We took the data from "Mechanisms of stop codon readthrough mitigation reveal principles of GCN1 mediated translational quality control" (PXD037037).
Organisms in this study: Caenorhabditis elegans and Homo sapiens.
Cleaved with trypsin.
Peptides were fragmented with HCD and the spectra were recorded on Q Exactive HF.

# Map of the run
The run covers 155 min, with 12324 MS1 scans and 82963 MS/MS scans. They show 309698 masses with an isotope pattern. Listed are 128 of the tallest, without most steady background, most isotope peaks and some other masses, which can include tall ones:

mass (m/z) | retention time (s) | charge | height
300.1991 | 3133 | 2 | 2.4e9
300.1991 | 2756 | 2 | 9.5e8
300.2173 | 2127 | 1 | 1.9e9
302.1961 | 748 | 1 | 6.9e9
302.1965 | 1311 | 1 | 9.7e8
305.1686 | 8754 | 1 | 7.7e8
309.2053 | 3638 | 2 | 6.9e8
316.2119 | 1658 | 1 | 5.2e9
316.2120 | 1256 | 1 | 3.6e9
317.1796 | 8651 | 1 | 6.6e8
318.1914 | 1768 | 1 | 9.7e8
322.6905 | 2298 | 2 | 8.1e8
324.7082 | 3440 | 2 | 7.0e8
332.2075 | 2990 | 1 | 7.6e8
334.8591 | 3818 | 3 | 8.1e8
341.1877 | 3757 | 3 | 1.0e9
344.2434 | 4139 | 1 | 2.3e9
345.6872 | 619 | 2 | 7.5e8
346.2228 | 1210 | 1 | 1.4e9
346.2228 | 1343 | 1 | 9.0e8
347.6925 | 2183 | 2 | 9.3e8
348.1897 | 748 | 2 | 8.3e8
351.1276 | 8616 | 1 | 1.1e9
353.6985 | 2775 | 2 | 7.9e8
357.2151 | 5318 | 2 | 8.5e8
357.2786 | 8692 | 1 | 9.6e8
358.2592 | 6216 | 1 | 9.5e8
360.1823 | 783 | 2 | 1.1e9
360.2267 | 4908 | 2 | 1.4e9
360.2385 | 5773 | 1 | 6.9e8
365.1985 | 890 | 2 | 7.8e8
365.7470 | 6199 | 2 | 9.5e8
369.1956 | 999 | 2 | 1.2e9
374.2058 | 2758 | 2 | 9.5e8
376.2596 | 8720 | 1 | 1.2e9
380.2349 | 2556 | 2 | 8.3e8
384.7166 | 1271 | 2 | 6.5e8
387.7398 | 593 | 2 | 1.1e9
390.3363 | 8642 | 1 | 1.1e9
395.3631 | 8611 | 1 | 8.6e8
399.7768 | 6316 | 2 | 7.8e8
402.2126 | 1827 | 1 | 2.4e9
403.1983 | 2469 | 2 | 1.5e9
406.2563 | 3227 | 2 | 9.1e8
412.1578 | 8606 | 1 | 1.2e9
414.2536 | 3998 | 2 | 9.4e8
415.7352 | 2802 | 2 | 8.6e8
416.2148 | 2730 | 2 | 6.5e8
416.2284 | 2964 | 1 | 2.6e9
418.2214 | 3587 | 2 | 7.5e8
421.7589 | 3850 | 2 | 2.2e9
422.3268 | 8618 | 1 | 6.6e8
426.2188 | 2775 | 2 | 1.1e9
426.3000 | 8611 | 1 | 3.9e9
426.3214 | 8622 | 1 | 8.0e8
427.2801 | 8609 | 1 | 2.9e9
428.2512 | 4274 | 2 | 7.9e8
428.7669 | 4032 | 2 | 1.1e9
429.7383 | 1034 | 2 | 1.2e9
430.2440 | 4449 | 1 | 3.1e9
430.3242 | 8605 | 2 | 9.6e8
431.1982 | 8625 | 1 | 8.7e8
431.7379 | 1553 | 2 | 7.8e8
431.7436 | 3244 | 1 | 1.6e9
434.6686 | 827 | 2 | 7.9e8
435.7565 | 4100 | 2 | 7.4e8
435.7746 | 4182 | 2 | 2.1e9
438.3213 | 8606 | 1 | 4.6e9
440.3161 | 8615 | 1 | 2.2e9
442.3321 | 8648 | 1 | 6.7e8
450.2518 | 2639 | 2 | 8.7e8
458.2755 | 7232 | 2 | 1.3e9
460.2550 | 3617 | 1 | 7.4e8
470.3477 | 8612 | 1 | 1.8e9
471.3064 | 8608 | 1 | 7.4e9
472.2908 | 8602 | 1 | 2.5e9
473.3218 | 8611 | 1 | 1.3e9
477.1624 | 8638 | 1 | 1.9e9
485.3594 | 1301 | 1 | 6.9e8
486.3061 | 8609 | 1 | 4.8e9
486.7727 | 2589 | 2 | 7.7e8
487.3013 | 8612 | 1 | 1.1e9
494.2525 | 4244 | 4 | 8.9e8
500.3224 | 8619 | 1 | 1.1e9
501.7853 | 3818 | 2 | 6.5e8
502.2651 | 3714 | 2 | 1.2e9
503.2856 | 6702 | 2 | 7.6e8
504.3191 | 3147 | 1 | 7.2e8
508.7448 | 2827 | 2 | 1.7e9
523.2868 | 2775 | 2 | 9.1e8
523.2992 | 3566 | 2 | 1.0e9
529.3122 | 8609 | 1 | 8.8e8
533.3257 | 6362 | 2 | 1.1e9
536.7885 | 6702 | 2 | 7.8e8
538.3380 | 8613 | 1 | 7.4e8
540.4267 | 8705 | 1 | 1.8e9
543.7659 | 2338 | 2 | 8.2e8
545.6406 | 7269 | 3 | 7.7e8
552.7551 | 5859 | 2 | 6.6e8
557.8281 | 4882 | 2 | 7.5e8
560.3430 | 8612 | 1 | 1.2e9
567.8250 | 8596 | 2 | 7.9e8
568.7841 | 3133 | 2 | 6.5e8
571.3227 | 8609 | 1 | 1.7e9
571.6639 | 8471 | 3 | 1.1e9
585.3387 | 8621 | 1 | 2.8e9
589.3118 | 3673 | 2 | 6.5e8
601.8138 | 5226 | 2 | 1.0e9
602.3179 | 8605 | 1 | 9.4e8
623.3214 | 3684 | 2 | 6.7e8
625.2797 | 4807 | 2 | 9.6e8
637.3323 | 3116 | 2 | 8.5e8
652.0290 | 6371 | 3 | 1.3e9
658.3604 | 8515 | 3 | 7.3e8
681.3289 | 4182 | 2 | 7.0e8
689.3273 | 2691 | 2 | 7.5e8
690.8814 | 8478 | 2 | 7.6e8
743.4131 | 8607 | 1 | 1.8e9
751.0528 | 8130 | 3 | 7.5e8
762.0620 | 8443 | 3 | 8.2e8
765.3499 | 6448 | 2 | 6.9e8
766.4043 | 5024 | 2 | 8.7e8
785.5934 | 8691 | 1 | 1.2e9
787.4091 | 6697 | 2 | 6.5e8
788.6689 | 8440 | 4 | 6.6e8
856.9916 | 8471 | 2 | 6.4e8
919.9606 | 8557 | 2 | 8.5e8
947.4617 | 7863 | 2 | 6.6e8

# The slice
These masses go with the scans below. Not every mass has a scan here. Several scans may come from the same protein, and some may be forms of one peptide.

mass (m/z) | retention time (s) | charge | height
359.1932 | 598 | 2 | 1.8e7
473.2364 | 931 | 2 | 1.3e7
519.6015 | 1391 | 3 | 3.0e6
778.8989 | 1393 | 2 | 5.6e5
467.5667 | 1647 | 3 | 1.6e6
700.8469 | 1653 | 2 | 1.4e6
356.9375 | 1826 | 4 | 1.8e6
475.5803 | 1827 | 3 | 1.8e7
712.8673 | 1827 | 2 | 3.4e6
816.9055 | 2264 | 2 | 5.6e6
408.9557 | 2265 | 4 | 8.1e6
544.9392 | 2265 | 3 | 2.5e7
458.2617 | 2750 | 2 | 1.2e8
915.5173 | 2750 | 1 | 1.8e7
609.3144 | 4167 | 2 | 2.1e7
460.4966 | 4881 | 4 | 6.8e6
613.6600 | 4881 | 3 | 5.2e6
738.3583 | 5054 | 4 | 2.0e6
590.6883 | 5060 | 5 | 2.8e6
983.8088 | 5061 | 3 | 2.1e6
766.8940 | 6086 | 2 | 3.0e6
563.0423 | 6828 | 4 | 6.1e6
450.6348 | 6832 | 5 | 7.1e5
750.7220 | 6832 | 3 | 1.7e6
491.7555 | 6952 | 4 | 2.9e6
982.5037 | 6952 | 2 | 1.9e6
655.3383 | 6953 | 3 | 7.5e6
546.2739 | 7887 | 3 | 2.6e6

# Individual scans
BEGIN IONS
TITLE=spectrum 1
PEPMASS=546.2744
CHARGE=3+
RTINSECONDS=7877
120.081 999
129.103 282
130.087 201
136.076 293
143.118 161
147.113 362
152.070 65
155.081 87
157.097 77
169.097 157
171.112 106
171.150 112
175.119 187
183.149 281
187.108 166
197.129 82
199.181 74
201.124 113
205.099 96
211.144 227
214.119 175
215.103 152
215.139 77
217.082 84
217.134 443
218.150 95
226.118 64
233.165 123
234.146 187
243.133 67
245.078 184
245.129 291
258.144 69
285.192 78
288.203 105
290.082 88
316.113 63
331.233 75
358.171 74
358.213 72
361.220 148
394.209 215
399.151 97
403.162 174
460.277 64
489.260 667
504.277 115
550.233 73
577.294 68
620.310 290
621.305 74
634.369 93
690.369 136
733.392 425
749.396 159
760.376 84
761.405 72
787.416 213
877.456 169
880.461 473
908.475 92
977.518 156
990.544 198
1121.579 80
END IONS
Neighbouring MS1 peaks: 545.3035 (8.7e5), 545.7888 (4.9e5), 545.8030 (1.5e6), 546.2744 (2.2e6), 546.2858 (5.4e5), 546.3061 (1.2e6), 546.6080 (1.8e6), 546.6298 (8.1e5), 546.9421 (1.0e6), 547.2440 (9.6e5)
Assignments:
ion	m/z
y1	147.113
y5	634.369
y6	749.396
y7	877.456
y8	990.544
y9	1121.579
b2	215.103
y1-H2O	129.103
y1-NH3	130.087
y13-H2O^2+	760.376
a2	187.108
Interpretation: VDEATMLQDLMSRK [0.99]
From: Myosin-11 (nmy-1, Q20641)

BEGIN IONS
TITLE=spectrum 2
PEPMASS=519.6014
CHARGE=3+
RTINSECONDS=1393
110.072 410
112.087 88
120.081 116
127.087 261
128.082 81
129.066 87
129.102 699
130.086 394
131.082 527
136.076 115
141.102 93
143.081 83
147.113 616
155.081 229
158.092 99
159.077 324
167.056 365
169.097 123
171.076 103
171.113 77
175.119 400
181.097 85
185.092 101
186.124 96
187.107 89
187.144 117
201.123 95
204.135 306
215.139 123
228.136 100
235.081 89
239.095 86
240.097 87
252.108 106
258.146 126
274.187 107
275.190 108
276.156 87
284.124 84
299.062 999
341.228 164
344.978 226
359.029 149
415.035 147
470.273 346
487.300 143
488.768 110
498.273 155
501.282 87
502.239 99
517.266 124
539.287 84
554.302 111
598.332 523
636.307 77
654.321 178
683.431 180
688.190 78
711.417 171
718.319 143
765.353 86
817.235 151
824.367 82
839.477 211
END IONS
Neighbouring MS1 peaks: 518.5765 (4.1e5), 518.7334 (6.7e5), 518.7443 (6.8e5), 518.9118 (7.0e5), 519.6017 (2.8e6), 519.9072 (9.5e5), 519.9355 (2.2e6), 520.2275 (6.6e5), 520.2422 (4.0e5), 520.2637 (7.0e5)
Assignments:
ion	m/z
y1	147.113
y2	204.135
y6	718.319
b3	341.228
b4	470.273
b5	598.332
b6	711.417
b7	839.477
b8^2+	488.768
y1-H2O	129.102
y1-NH3	130.086
y2-H2O	186.124
y2-NH3	187.107
y5-CH4SO	517.266
y6-CH4SO	654.321
imm(H)	110.072
imm(R-NH3)	112.087
Interpretation: RAIEQIQHTM(ox)EGK [0.99]
From: Myosin-11 (nmy-1, Q20641)

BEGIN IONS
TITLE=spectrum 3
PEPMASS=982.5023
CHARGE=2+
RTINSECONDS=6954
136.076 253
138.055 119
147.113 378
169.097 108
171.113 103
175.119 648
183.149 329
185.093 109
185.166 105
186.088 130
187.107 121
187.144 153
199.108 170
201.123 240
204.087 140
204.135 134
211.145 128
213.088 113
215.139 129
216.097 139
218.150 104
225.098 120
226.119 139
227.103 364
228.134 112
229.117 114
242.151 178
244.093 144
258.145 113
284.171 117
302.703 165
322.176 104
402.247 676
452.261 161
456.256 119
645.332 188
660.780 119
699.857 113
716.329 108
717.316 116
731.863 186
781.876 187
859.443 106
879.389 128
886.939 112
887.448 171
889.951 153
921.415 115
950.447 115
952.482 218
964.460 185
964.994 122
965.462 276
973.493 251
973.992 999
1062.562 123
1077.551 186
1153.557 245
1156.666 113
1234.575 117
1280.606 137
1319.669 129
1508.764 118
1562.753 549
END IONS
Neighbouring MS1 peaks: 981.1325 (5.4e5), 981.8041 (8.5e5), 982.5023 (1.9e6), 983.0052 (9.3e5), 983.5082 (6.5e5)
Assignments:
ion	m/z
y1	175.119
y3	402.247
y5	645.332
y7	887.448
y9	1153.557
y12	1508.764
b4	456.256
b9	1077.551
b11	1319.669
b13	1562.753
b13^2+	781.876
b15-NH3^2+	886.939
precursor-H2O^2+	973.493
precursor-NH3^2+	973.992
Interpretation: GRLENQLHELEQDLNR [0.90]
From: Myosin-11 (nmy-1, Q20641)

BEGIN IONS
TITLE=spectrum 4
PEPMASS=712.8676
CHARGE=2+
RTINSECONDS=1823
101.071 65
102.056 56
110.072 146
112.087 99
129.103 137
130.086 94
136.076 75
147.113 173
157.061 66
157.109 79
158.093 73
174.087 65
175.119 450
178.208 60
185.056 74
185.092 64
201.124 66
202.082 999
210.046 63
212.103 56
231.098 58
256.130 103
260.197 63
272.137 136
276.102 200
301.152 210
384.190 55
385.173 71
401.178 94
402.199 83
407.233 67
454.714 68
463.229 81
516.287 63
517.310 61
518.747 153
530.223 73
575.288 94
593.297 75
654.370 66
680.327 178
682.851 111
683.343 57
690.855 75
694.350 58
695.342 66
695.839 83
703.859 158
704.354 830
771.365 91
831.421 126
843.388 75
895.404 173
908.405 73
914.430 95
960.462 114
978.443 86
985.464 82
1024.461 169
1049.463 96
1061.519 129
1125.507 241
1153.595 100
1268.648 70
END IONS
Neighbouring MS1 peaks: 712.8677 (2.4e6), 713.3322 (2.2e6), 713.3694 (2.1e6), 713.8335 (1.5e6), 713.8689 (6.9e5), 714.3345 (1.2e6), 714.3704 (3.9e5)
Assignments:
ion	m/z
y1	175.119
y4	517.310
y5	654.370
y9	1153.595
b2	272.137
b3	401.178
b4	530.223
b6	771.365
b7^2+	454.714
b8^2+	518.747
b9^2+	575.288
y1-H2O	157.109
y1-NH3	158.093
precursor-H2O^2+	703.859
precursor-NH3^2+	704.354
imm(Q)	101.071
imm(E)	102.056
imm(H)	110.072
imm(R-NH3)	112.087
Interpretation: RDEELQHQLTR [0.99]
From: Myosin-11 (nmy-1, Q20641)
Probably co-isolated: SNVTESQSGEM(ox)LK/2 at m/z 713.33, with y1 147.113, b2 202.082, y2 260.197, b3 301.152, b4 402.199, y3 407.233, y5 593.297, y6 680.327, y9 1024.461, y10 1125.507

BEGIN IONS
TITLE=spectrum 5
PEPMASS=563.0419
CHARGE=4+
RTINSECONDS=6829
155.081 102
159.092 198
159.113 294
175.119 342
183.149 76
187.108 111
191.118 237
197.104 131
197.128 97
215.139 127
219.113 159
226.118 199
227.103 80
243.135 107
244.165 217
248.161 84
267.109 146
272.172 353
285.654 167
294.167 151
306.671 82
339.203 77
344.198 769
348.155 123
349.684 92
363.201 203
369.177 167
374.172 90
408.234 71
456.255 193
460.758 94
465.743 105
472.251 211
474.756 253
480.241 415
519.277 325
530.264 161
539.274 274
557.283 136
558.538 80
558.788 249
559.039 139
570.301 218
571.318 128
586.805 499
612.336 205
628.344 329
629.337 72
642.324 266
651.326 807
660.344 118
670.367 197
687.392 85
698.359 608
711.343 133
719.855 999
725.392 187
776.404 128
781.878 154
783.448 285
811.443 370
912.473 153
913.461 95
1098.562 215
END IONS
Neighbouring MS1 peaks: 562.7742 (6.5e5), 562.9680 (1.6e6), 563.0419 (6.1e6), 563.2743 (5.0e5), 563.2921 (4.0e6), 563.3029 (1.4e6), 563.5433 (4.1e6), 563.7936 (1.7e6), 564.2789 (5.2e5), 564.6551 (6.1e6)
Against scan 3, the neutral mass is about 285.15 Da heavier. The peaks in common include that scan's b4, b13^2+ and y1. Shifted by that mass: scan 3's y3 to 687.392 (y5 here).
Assignments:
ion	m/z
y1	175.119
y5	687.392
y5^2+	344.198
y7^2+	465.743
y8^2+	530.264
y9^2+	586.805
y10^2+	651.326
y11^2+	719.855
y11^3+	480.241
y12^2+	776.404
b4	456.255
b5	570.301
b5^2+	285.654
b6	698.359
b6^2+	349.684
b7	811.443
b8^2+	474.756
b9^2+	539.274
b11^2+	660.344
b13^2+	781.878
y4-NH3	557.283
y5-NH3	670.367
y7-H2O	912.473
y7-NH3	913.461
y10-H2O^2+	642.324
y11-NH3^2+	711.343
b2-NH3	197.104
a7	783.448
precursor-H2O^4+	558.538
precursor-NH3^4+	558.788
int LE-CO	215.139
int LE	243.135
int HE	267.109
precursor-NH3^4+ 13C	559.039
Interpretation: GRLENQLHELEQDLNRER [0.99]
From: Myosin-11 (nmy-1, Q20641)

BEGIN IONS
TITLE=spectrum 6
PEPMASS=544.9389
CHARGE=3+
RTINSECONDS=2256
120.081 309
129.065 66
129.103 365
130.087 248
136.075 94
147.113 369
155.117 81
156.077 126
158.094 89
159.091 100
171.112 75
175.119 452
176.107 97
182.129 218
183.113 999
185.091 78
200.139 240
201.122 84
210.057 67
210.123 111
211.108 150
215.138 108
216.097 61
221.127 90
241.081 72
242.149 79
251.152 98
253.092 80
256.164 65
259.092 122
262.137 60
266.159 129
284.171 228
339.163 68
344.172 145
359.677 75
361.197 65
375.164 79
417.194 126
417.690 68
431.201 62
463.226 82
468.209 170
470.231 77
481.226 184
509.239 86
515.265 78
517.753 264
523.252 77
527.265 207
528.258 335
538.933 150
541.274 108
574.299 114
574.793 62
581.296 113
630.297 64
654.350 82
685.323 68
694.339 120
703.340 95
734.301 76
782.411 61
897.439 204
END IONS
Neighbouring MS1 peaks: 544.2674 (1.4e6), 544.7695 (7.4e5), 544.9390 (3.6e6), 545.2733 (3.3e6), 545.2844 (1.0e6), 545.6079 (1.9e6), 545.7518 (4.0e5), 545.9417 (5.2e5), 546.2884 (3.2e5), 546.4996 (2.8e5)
Assignments:
ion	m/z
y1	147.113
y2	284.171
y4	541.274
y5	654.350
y6	782.411
y7	897.439
y8^2+	517.753
y9^2+	574.299
y11^2+	703.340
y1-H2O	129.103
y1-NH3	130.087
y2-H2O	266.159
y4-H2O^2+	262.137
y8-NH3^2+	509.239
y10-NH3^2+	630.297
y11-H2O^2+	694.339
b2-H2O	210.123
b2-NH3	211.108
b3-H2O	339.163
b4-H2O	468.209
b5-H2O	581.296
b6-H2O^2+	359.677
b7-H2O^2+	417.194
b7-NH3^2+	417.690
b8-H2O^2+	481.226
a2	200.139
precursor-H2O^3+	538.933
Interpretation: QVEELHDQIEQHK [0.99]
From: Myosin-11 (nmy-1, Q20641)

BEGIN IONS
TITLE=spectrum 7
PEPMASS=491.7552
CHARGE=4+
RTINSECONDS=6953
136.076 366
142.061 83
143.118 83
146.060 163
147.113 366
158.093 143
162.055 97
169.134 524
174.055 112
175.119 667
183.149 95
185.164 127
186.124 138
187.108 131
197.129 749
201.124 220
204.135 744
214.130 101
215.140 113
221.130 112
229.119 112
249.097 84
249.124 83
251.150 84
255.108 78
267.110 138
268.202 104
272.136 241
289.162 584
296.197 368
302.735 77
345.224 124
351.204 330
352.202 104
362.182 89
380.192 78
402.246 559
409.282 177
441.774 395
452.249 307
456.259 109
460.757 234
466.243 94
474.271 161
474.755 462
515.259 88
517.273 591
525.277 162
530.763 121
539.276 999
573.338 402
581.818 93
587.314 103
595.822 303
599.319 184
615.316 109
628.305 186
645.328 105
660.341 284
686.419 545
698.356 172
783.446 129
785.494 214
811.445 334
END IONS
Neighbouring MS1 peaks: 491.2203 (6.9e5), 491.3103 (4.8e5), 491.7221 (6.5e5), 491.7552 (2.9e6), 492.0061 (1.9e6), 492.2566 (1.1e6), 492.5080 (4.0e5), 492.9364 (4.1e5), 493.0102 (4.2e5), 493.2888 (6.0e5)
Same neutral mass as scan 3, at another charge and at about the same time. Shared peaks include scan 3's b4, y1, y3 and y5.
Assignments:
ion	m/z
y1	175.119
y2	289.162
y3	402.246
y4	517.273
y5	645.328
b2	214.130
b4	456.259
b6	698.356
b7	811.445
b8^2+	474.755
b9^2+	539.276
b10^2+	595.822
b11^2+	660.341
y1-NH3	158.093
y2-NH3	272.136
y5-NH3	628.305
b8-NH3^2+	466.243
b9-NH3^2+	530.763
a7	783.446
int LHE-H2O	362.182
int LHE	380.192
Interpretation: GRLENQLHELEQDLNR [0.99]
From: Myosin-11 (nmy-1, Q20641)

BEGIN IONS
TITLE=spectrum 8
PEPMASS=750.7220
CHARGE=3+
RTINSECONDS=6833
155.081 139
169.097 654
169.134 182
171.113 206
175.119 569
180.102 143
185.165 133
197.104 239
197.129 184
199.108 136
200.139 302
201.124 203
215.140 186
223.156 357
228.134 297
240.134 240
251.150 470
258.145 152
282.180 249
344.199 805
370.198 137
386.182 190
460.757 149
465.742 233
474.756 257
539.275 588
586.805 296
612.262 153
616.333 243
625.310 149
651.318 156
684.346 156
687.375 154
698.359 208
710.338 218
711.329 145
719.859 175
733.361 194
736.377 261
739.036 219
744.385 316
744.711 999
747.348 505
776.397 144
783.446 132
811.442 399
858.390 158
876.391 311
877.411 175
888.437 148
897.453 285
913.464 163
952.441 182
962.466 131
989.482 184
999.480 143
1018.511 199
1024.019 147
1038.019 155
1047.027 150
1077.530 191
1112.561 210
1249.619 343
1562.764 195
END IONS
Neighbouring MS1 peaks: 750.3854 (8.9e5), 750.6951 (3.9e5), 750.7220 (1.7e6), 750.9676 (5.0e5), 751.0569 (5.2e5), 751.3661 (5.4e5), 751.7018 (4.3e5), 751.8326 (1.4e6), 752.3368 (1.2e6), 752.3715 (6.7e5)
Assignments:
ion	m/z
y1	175.119
y5^2+	344.199
y7^2+	465.742
y9^2+	586.805
y11^2+	719.859
y12^2+	776.397
y14^2+	897.453
y16^2+	1018.511
b6	698.359
b7	811.442
b8^2+	474.756
b9^2+	539.275
b13	1562.764
b17^2+	1038.019
y14-H2O^2+	888.437
b2-NH3	197.104
a7	783.446
precursor-H2O^3+	744.385
precursor-NH3^3+	744.711
int LN-CO	200.139
int LH-CO	223.156
int LN	228.134
int LH	251.150
Interpretation: GRLENQLHELEQDLNRER isolated at M+1 [0.99]
From: Myosin-11 (nmy-1, Q20641)

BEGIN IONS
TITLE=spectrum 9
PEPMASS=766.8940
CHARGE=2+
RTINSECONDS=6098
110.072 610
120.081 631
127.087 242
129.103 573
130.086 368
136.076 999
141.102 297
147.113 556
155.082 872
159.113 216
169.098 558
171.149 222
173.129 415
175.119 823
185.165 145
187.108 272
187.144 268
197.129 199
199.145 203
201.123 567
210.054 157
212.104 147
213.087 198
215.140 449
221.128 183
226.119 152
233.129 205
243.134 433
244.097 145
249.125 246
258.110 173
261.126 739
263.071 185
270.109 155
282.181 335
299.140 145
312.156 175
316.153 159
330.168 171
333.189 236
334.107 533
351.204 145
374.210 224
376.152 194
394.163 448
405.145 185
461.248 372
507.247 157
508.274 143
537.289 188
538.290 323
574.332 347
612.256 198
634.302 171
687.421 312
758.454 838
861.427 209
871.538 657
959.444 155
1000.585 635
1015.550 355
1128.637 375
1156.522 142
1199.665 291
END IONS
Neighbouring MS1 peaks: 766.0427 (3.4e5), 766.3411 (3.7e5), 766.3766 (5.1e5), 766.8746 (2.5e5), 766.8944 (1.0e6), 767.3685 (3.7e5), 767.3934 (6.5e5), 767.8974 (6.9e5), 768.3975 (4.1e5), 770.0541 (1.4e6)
Assignments:
ion	m/z
y1	175.119
y3	333.189
y4	461.248
y5	574.332
y6	687.421
y7	758.454
y8	871.538
y9	1000.585
y10	1128.637
b3	334.107
b4	405.145
b9	959.444
b3-CH4SO	270.109
Interpretation: ADM(ox)AQEIALLQASR [0.99]
From: Myosin-11 (nmy-1, Q20641)

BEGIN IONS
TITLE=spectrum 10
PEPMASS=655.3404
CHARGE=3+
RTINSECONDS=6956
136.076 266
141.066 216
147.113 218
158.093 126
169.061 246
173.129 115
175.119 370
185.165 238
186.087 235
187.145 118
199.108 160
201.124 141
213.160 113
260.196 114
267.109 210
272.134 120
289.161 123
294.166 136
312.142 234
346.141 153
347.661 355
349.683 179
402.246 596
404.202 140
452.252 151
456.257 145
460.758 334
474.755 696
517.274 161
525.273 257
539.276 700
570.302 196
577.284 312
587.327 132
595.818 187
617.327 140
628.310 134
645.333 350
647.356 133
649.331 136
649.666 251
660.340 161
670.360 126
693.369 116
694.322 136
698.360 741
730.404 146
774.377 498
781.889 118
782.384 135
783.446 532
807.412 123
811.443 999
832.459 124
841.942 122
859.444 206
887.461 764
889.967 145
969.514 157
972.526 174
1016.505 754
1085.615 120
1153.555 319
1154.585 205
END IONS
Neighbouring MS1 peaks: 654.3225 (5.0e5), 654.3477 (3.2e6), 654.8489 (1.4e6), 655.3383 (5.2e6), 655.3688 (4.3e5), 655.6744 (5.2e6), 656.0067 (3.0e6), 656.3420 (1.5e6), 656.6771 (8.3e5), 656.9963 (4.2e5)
Same neutral mass as scan 7, in a different charge state and at about the same time. Shared peaks include that scan's b9^2+, b10^2+, b11^2+, y1, y2, y3, y4 and y5.
Assignments:
ion	m/z
y1	175.119
y2	289.161
y3	402.246
y4	517.274
y5	645.333
y6	774.377
y7	887.461
y8	1016.505
y9	1153.555
y9^2+	577.284
b4	456.257
b5	570.302
b6	698.360
b6^2+	349.683
b7	811.443
b8^2+	474.755
b9^2+	539.276
b10^2+	595.818
b11^2+	660.340
b13^2+	781.889
y1-NH3	158.093
y2-NH3	272.134
y5-NH3	628.310
a6	670.360
a7	783.446
precursor-H2O^3+	649.331
precursor-NH3^3+	649.666
int HE	267.109
Interpretation: GRLENQLHELEQDLNR [0.99]
From: Myosin-11 (nmy-1, Q20641)

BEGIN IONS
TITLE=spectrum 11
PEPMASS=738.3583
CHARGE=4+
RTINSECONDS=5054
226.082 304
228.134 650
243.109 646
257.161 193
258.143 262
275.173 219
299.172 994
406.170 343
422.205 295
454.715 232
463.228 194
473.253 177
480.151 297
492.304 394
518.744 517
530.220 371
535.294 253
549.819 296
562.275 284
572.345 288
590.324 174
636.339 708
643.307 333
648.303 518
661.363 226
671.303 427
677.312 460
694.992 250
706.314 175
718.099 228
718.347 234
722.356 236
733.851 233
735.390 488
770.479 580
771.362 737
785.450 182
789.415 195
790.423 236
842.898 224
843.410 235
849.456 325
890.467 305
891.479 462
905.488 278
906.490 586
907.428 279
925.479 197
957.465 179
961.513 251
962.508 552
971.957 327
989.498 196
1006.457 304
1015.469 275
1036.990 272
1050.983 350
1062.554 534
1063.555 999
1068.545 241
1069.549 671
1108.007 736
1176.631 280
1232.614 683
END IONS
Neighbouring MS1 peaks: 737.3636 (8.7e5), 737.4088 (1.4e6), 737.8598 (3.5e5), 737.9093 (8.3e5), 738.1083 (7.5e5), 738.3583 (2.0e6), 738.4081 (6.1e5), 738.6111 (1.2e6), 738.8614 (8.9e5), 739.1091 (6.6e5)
Assignments:
ion	m/z
y2	275.173
y3	422.205
y4	535.294
y5	636.339
y7	849.456
y16^2+	957.465
b4	530.220
b5	643.307
b6	771.362
b7^2+	454.715
b8^2+	518.744
b13^2+	842.898
b13^3+	562.275
b14^2+	907.428
b15^2+	971.957
b15^3+	648.303
b16^2+	1015.469
b16^3+	677.312
b17^2+	1050.983
b18^2+	1108.007
b21^3+	843.410
y2-H2O	257.161
y2-NH3	258.143
y5-CH4SO	572.345
y7-CH4SO	785.450
y9-H2O	989.498
b10-H2O	1232.614
b16-H2O^2+	1006.457
precursor-NH3^4+	733.851
Interpretation: RDEELQHQLTRYDEESANVTLM(ox)QK isolated at M+1 [0.99]
From: Myosin-11 (nmy-1, Q20641)

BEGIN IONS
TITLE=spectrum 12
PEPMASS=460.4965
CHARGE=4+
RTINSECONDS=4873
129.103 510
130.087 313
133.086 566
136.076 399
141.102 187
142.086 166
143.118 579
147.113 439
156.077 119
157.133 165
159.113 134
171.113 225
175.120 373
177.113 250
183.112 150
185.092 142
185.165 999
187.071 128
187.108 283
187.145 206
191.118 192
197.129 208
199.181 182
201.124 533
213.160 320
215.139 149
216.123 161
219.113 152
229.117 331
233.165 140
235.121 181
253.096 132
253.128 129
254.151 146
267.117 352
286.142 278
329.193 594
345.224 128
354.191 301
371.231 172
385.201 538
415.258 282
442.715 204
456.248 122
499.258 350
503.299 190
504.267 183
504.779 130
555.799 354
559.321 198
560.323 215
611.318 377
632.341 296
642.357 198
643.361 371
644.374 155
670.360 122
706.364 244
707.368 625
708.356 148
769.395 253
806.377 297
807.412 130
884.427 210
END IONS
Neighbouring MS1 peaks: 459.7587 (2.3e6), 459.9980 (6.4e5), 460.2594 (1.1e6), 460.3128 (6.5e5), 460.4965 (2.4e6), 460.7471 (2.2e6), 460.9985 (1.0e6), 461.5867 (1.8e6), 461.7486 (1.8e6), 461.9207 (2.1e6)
Assignments:
ion	m/z
y1	147.113
y4	503.299
y5	632.341
y6	769.395
y6^2+	385.201
y7	884.427
y7^2+	442.715
y8^2+	499.258
y9^2+	555.799
y11^2+	670.360
b2	229.117
b3	286.142
y1-H2O	129.103
y1-NH3	130.087
y10-NH3^2+	611.318
a2	201.124
precursor-NH3^4+	456.248
Interpretation: VEGLTTQLLDHEERAK [0.99]
From: Myosin-11 (nmy-1, Q20641)

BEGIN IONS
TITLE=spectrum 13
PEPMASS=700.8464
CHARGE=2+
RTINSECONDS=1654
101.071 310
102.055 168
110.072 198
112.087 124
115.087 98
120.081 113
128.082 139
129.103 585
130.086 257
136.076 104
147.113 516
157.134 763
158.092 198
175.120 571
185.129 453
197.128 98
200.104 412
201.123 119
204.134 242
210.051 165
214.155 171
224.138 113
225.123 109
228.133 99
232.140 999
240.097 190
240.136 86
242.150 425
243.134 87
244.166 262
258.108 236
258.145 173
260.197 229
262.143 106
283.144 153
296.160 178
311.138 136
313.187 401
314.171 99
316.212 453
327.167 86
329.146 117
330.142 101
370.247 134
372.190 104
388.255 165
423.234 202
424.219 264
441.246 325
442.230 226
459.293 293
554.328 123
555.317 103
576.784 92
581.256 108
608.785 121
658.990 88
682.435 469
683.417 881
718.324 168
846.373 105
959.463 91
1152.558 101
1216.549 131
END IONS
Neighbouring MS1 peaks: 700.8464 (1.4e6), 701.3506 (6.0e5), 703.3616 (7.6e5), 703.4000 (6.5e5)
Relative to scan 2, the neutral mass is about 156.10 Da lighter. Shared peaks include that scan's y1, y2 and y6. Moved by the same mass: that scan's b3 to 185.129 (b2 here), b4 to 314.171 (b3 here), b5 to 442.230 (b4 here), b6 to 555.317 (b5 here).
Assignments:
ion	m/z
y1	147.113
y2	204.134
y5	581.256
y6	718.324
y7	846.373
y8	959.463
y10	1216.549
y10^2+	608.785
b2	185.129
b3	314.171
b4	442.230
b5	555.317
y1-H2O	129.103
y1-NH3	130.086
y10-CH4SO^2+	576.784
b3-H2O	296.160
b4-H2O	424.219
a2	157.134
imm(Q)	101.071
imm(E)	102.055
imm(H)	110.072
Interpretation: AIEQIQHTM(ox)EGK [0.99]
From: Myosin-11 (nmy-1, Q20641)

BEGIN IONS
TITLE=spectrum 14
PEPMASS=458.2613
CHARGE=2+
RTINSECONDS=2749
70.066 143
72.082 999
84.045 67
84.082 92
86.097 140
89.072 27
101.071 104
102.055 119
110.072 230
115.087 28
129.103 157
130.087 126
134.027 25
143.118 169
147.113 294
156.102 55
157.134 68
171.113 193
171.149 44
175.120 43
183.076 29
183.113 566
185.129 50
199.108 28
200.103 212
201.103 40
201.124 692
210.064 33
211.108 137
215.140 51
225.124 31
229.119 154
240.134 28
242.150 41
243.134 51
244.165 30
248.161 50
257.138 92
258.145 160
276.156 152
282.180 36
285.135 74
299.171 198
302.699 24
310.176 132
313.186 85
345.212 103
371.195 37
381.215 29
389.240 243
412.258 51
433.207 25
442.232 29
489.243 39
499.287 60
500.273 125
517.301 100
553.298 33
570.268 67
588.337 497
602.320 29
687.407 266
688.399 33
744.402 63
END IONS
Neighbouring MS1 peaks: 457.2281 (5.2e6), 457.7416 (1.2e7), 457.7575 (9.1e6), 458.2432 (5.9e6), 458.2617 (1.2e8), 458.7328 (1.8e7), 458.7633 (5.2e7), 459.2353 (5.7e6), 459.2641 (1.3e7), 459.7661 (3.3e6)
Assignments:
ion	m/z
y1	147.113
y2	276.156
y3	389.240
y4	517.301
y5	588.337
y6	687.407
b2	229.119
y1-H2O	129.103
y1-NH3	130.087
y2-H2O	258.145
y4-H2O	499.287
y4-NH3	500.273
b2-H2O	211.108
b3-H2O	310.176
b4-H2O	381.215
a1	102.055
a2	201.124
int VA-CO	143.118
int VA	171.113
int AQ	200.103
int LE-CO	215.140
int LE-H2O	225.124
int QL	242.150
int LE	243.134
int VAQ	299.171
int AQL	313.186
int QLE	371.195
int VAQL	412.258
int AQLE	442.232
imm(V)	72.082
imm(E-H2O)	84.045
imm(K-NH3)	84.082
imm(L/I)	86.097
imm(Q)	101.071
Interpretation: EVVAQLEK [0.98]
From: Myosin-11 (nmy-1, Q20641)

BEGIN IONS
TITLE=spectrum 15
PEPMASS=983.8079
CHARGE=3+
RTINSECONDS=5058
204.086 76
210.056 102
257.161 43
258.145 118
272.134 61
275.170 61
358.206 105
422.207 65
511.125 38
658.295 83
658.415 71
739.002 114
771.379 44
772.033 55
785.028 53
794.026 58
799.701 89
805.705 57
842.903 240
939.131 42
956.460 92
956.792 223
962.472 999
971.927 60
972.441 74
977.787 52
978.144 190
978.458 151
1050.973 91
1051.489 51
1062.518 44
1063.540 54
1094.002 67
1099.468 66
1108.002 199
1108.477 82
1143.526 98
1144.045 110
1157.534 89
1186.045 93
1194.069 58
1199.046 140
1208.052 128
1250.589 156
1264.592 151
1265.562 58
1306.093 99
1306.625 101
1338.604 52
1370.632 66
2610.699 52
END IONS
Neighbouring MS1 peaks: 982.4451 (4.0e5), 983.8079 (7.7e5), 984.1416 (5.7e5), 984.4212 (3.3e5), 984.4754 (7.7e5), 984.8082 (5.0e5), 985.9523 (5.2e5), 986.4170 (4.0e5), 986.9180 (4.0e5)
Assignments:
ion	m/z
y2	275.170
y3	422.207
b2	272.134
b10	1250.589
b13^2+	842.903
b15^2+	971.927
b17^2+	1050.973
b18^2+	1108.002
b19^2+	1157.534
b20^2+	1208.052
b21^2+	1264.592
y2-H2O	257.161
y2-NH3	258.145
y3-CH4SO	358.206
b18-NH3^2+	1099.468
b20-H2O^2+	1199.046
precursor-CH4SO^3+	962.472
precursor-H2O^3+	977.787
precursor-NH3^3+	978.144
Interpretation: RDEELQHQLTRYDEESANVTLM(ox)QK [0.90]
From: Myosin-11 (nmy-1, Q20641)

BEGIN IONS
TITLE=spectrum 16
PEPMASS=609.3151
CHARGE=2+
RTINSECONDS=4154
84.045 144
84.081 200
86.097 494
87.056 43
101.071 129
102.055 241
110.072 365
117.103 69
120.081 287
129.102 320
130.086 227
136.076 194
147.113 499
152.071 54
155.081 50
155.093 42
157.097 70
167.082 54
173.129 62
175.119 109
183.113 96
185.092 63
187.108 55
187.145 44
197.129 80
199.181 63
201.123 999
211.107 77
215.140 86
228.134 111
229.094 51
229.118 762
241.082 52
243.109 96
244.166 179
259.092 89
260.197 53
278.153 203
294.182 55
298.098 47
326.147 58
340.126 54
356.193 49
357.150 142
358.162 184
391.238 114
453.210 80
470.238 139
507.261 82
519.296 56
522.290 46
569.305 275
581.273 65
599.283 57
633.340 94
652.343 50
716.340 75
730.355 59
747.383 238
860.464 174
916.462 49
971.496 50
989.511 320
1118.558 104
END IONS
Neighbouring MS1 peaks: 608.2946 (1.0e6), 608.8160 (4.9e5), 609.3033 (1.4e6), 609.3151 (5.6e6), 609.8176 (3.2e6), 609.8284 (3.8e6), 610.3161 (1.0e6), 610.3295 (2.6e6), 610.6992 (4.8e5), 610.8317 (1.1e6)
Assignments:
ion	m/z
y1	147.113
y2	278.153
y3	391.238
y4	519.296
y5	633.340
y6	747.383
y7	860.464
y8	989.511
y9	1118.558
b2	229.118
b3	358.162
y1-H2O	129.102
y1-NH3	130.086
y6-NH3	730.355
y8-H2O	971.496
b2-H2O	211.107
a2	201.123
int LN	228.134
int NN	229.094
int EE-H2O	241.082
int NQ	243.109
int EE	259.092
int NQL	356.193
int NNQ	357.150
int LNNQ	470.238
imm(E-H2O)	84.045
imm(K-NH3)	84.081
imm(L/I)	86.097
imm(N)	87.056
imm(Q)	101.071
imm(E)	102.055
Interpretation: VEELNNQLMK [0.99]
From: Myosin-11 (nmy-1, Q20641)

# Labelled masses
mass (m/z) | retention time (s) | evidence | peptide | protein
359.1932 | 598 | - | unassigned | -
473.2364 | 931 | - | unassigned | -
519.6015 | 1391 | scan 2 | RAIEQIQHTM(ox)EGK | nmy-1
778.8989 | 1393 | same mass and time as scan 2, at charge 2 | RAIEQIQHTM(ox)EGK | nmy-1
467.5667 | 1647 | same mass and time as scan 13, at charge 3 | AIEQIQHTM(ox)EGK | nmy-1
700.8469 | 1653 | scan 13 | AIEQIQHTM(ox)EGK | nmy-1
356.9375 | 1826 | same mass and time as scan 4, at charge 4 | RDEELQHQLTR | nmy-1
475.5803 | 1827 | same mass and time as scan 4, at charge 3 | RDEELQHQLTR | nmy-1
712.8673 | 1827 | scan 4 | RDEELQHQLTR | nmy-1
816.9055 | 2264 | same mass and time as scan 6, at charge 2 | QVEELHDQIEQHK | nmy-1
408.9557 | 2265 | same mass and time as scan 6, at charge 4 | QVEELHDQIEQHK | nmy-1
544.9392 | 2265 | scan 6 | QVEELHDQIEQHK | nmy-1
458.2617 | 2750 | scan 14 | EVVAQLEK | nmy-1
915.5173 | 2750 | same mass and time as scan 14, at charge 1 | EVVAQLEK | nmy-1
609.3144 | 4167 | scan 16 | VEELNNQLMK | nmy-1
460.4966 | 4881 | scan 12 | VEGLTTQLLDHEERAK | nmy-1
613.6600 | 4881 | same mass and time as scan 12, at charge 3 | VEGLTTQLLDHEERAK | nmy-1
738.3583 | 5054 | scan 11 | RDEELQHQLTRYDEESANVTLM(ox)QK isolated at M+1 | nmy-1
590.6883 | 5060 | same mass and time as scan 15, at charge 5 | RDEELQHQLTRYDEESANVTLM(ox)QK | nmy-1
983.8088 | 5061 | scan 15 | RDEELQHQLTRYDEESANVTLM(ox)QK | nmy-1
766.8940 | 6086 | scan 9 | ADM(ox)AQEIALLQASR | nmy-1
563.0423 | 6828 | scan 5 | GRLENQLHELEQDLNRER | nmy-1
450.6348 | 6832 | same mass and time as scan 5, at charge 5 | GRLENQLHELEQDLNRER | nmy-1
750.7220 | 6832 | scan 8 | GRLENQLHELEQDLNRER isolated at M+1 | nmy-1
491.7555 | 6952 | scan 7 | GRLENQLHELEQDLNR | nmy-1
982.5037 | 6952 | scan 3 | GRLENQLHELEQDLNR | nmy-1
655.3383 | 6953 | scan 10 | GRLENQLHELEQDLNR | nmy-1
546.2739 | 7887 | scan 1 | VDEATMLQDLMSRK | nmy-1

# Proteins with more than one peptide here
- Scans 1, 2, 3, 4, 5, 6, 7, 8, 9, 10, 11, 12, 13, 14, 15 and 16: 12 peptides of Myosin-11 (nmy-1, Q20641). These scans cover residues 1007-1022, 1029-1046, 1077-1110, 1142-1149, 1158-1171, 1180-1192, 1203-1215 and 1233-1246 of its 1963 residues.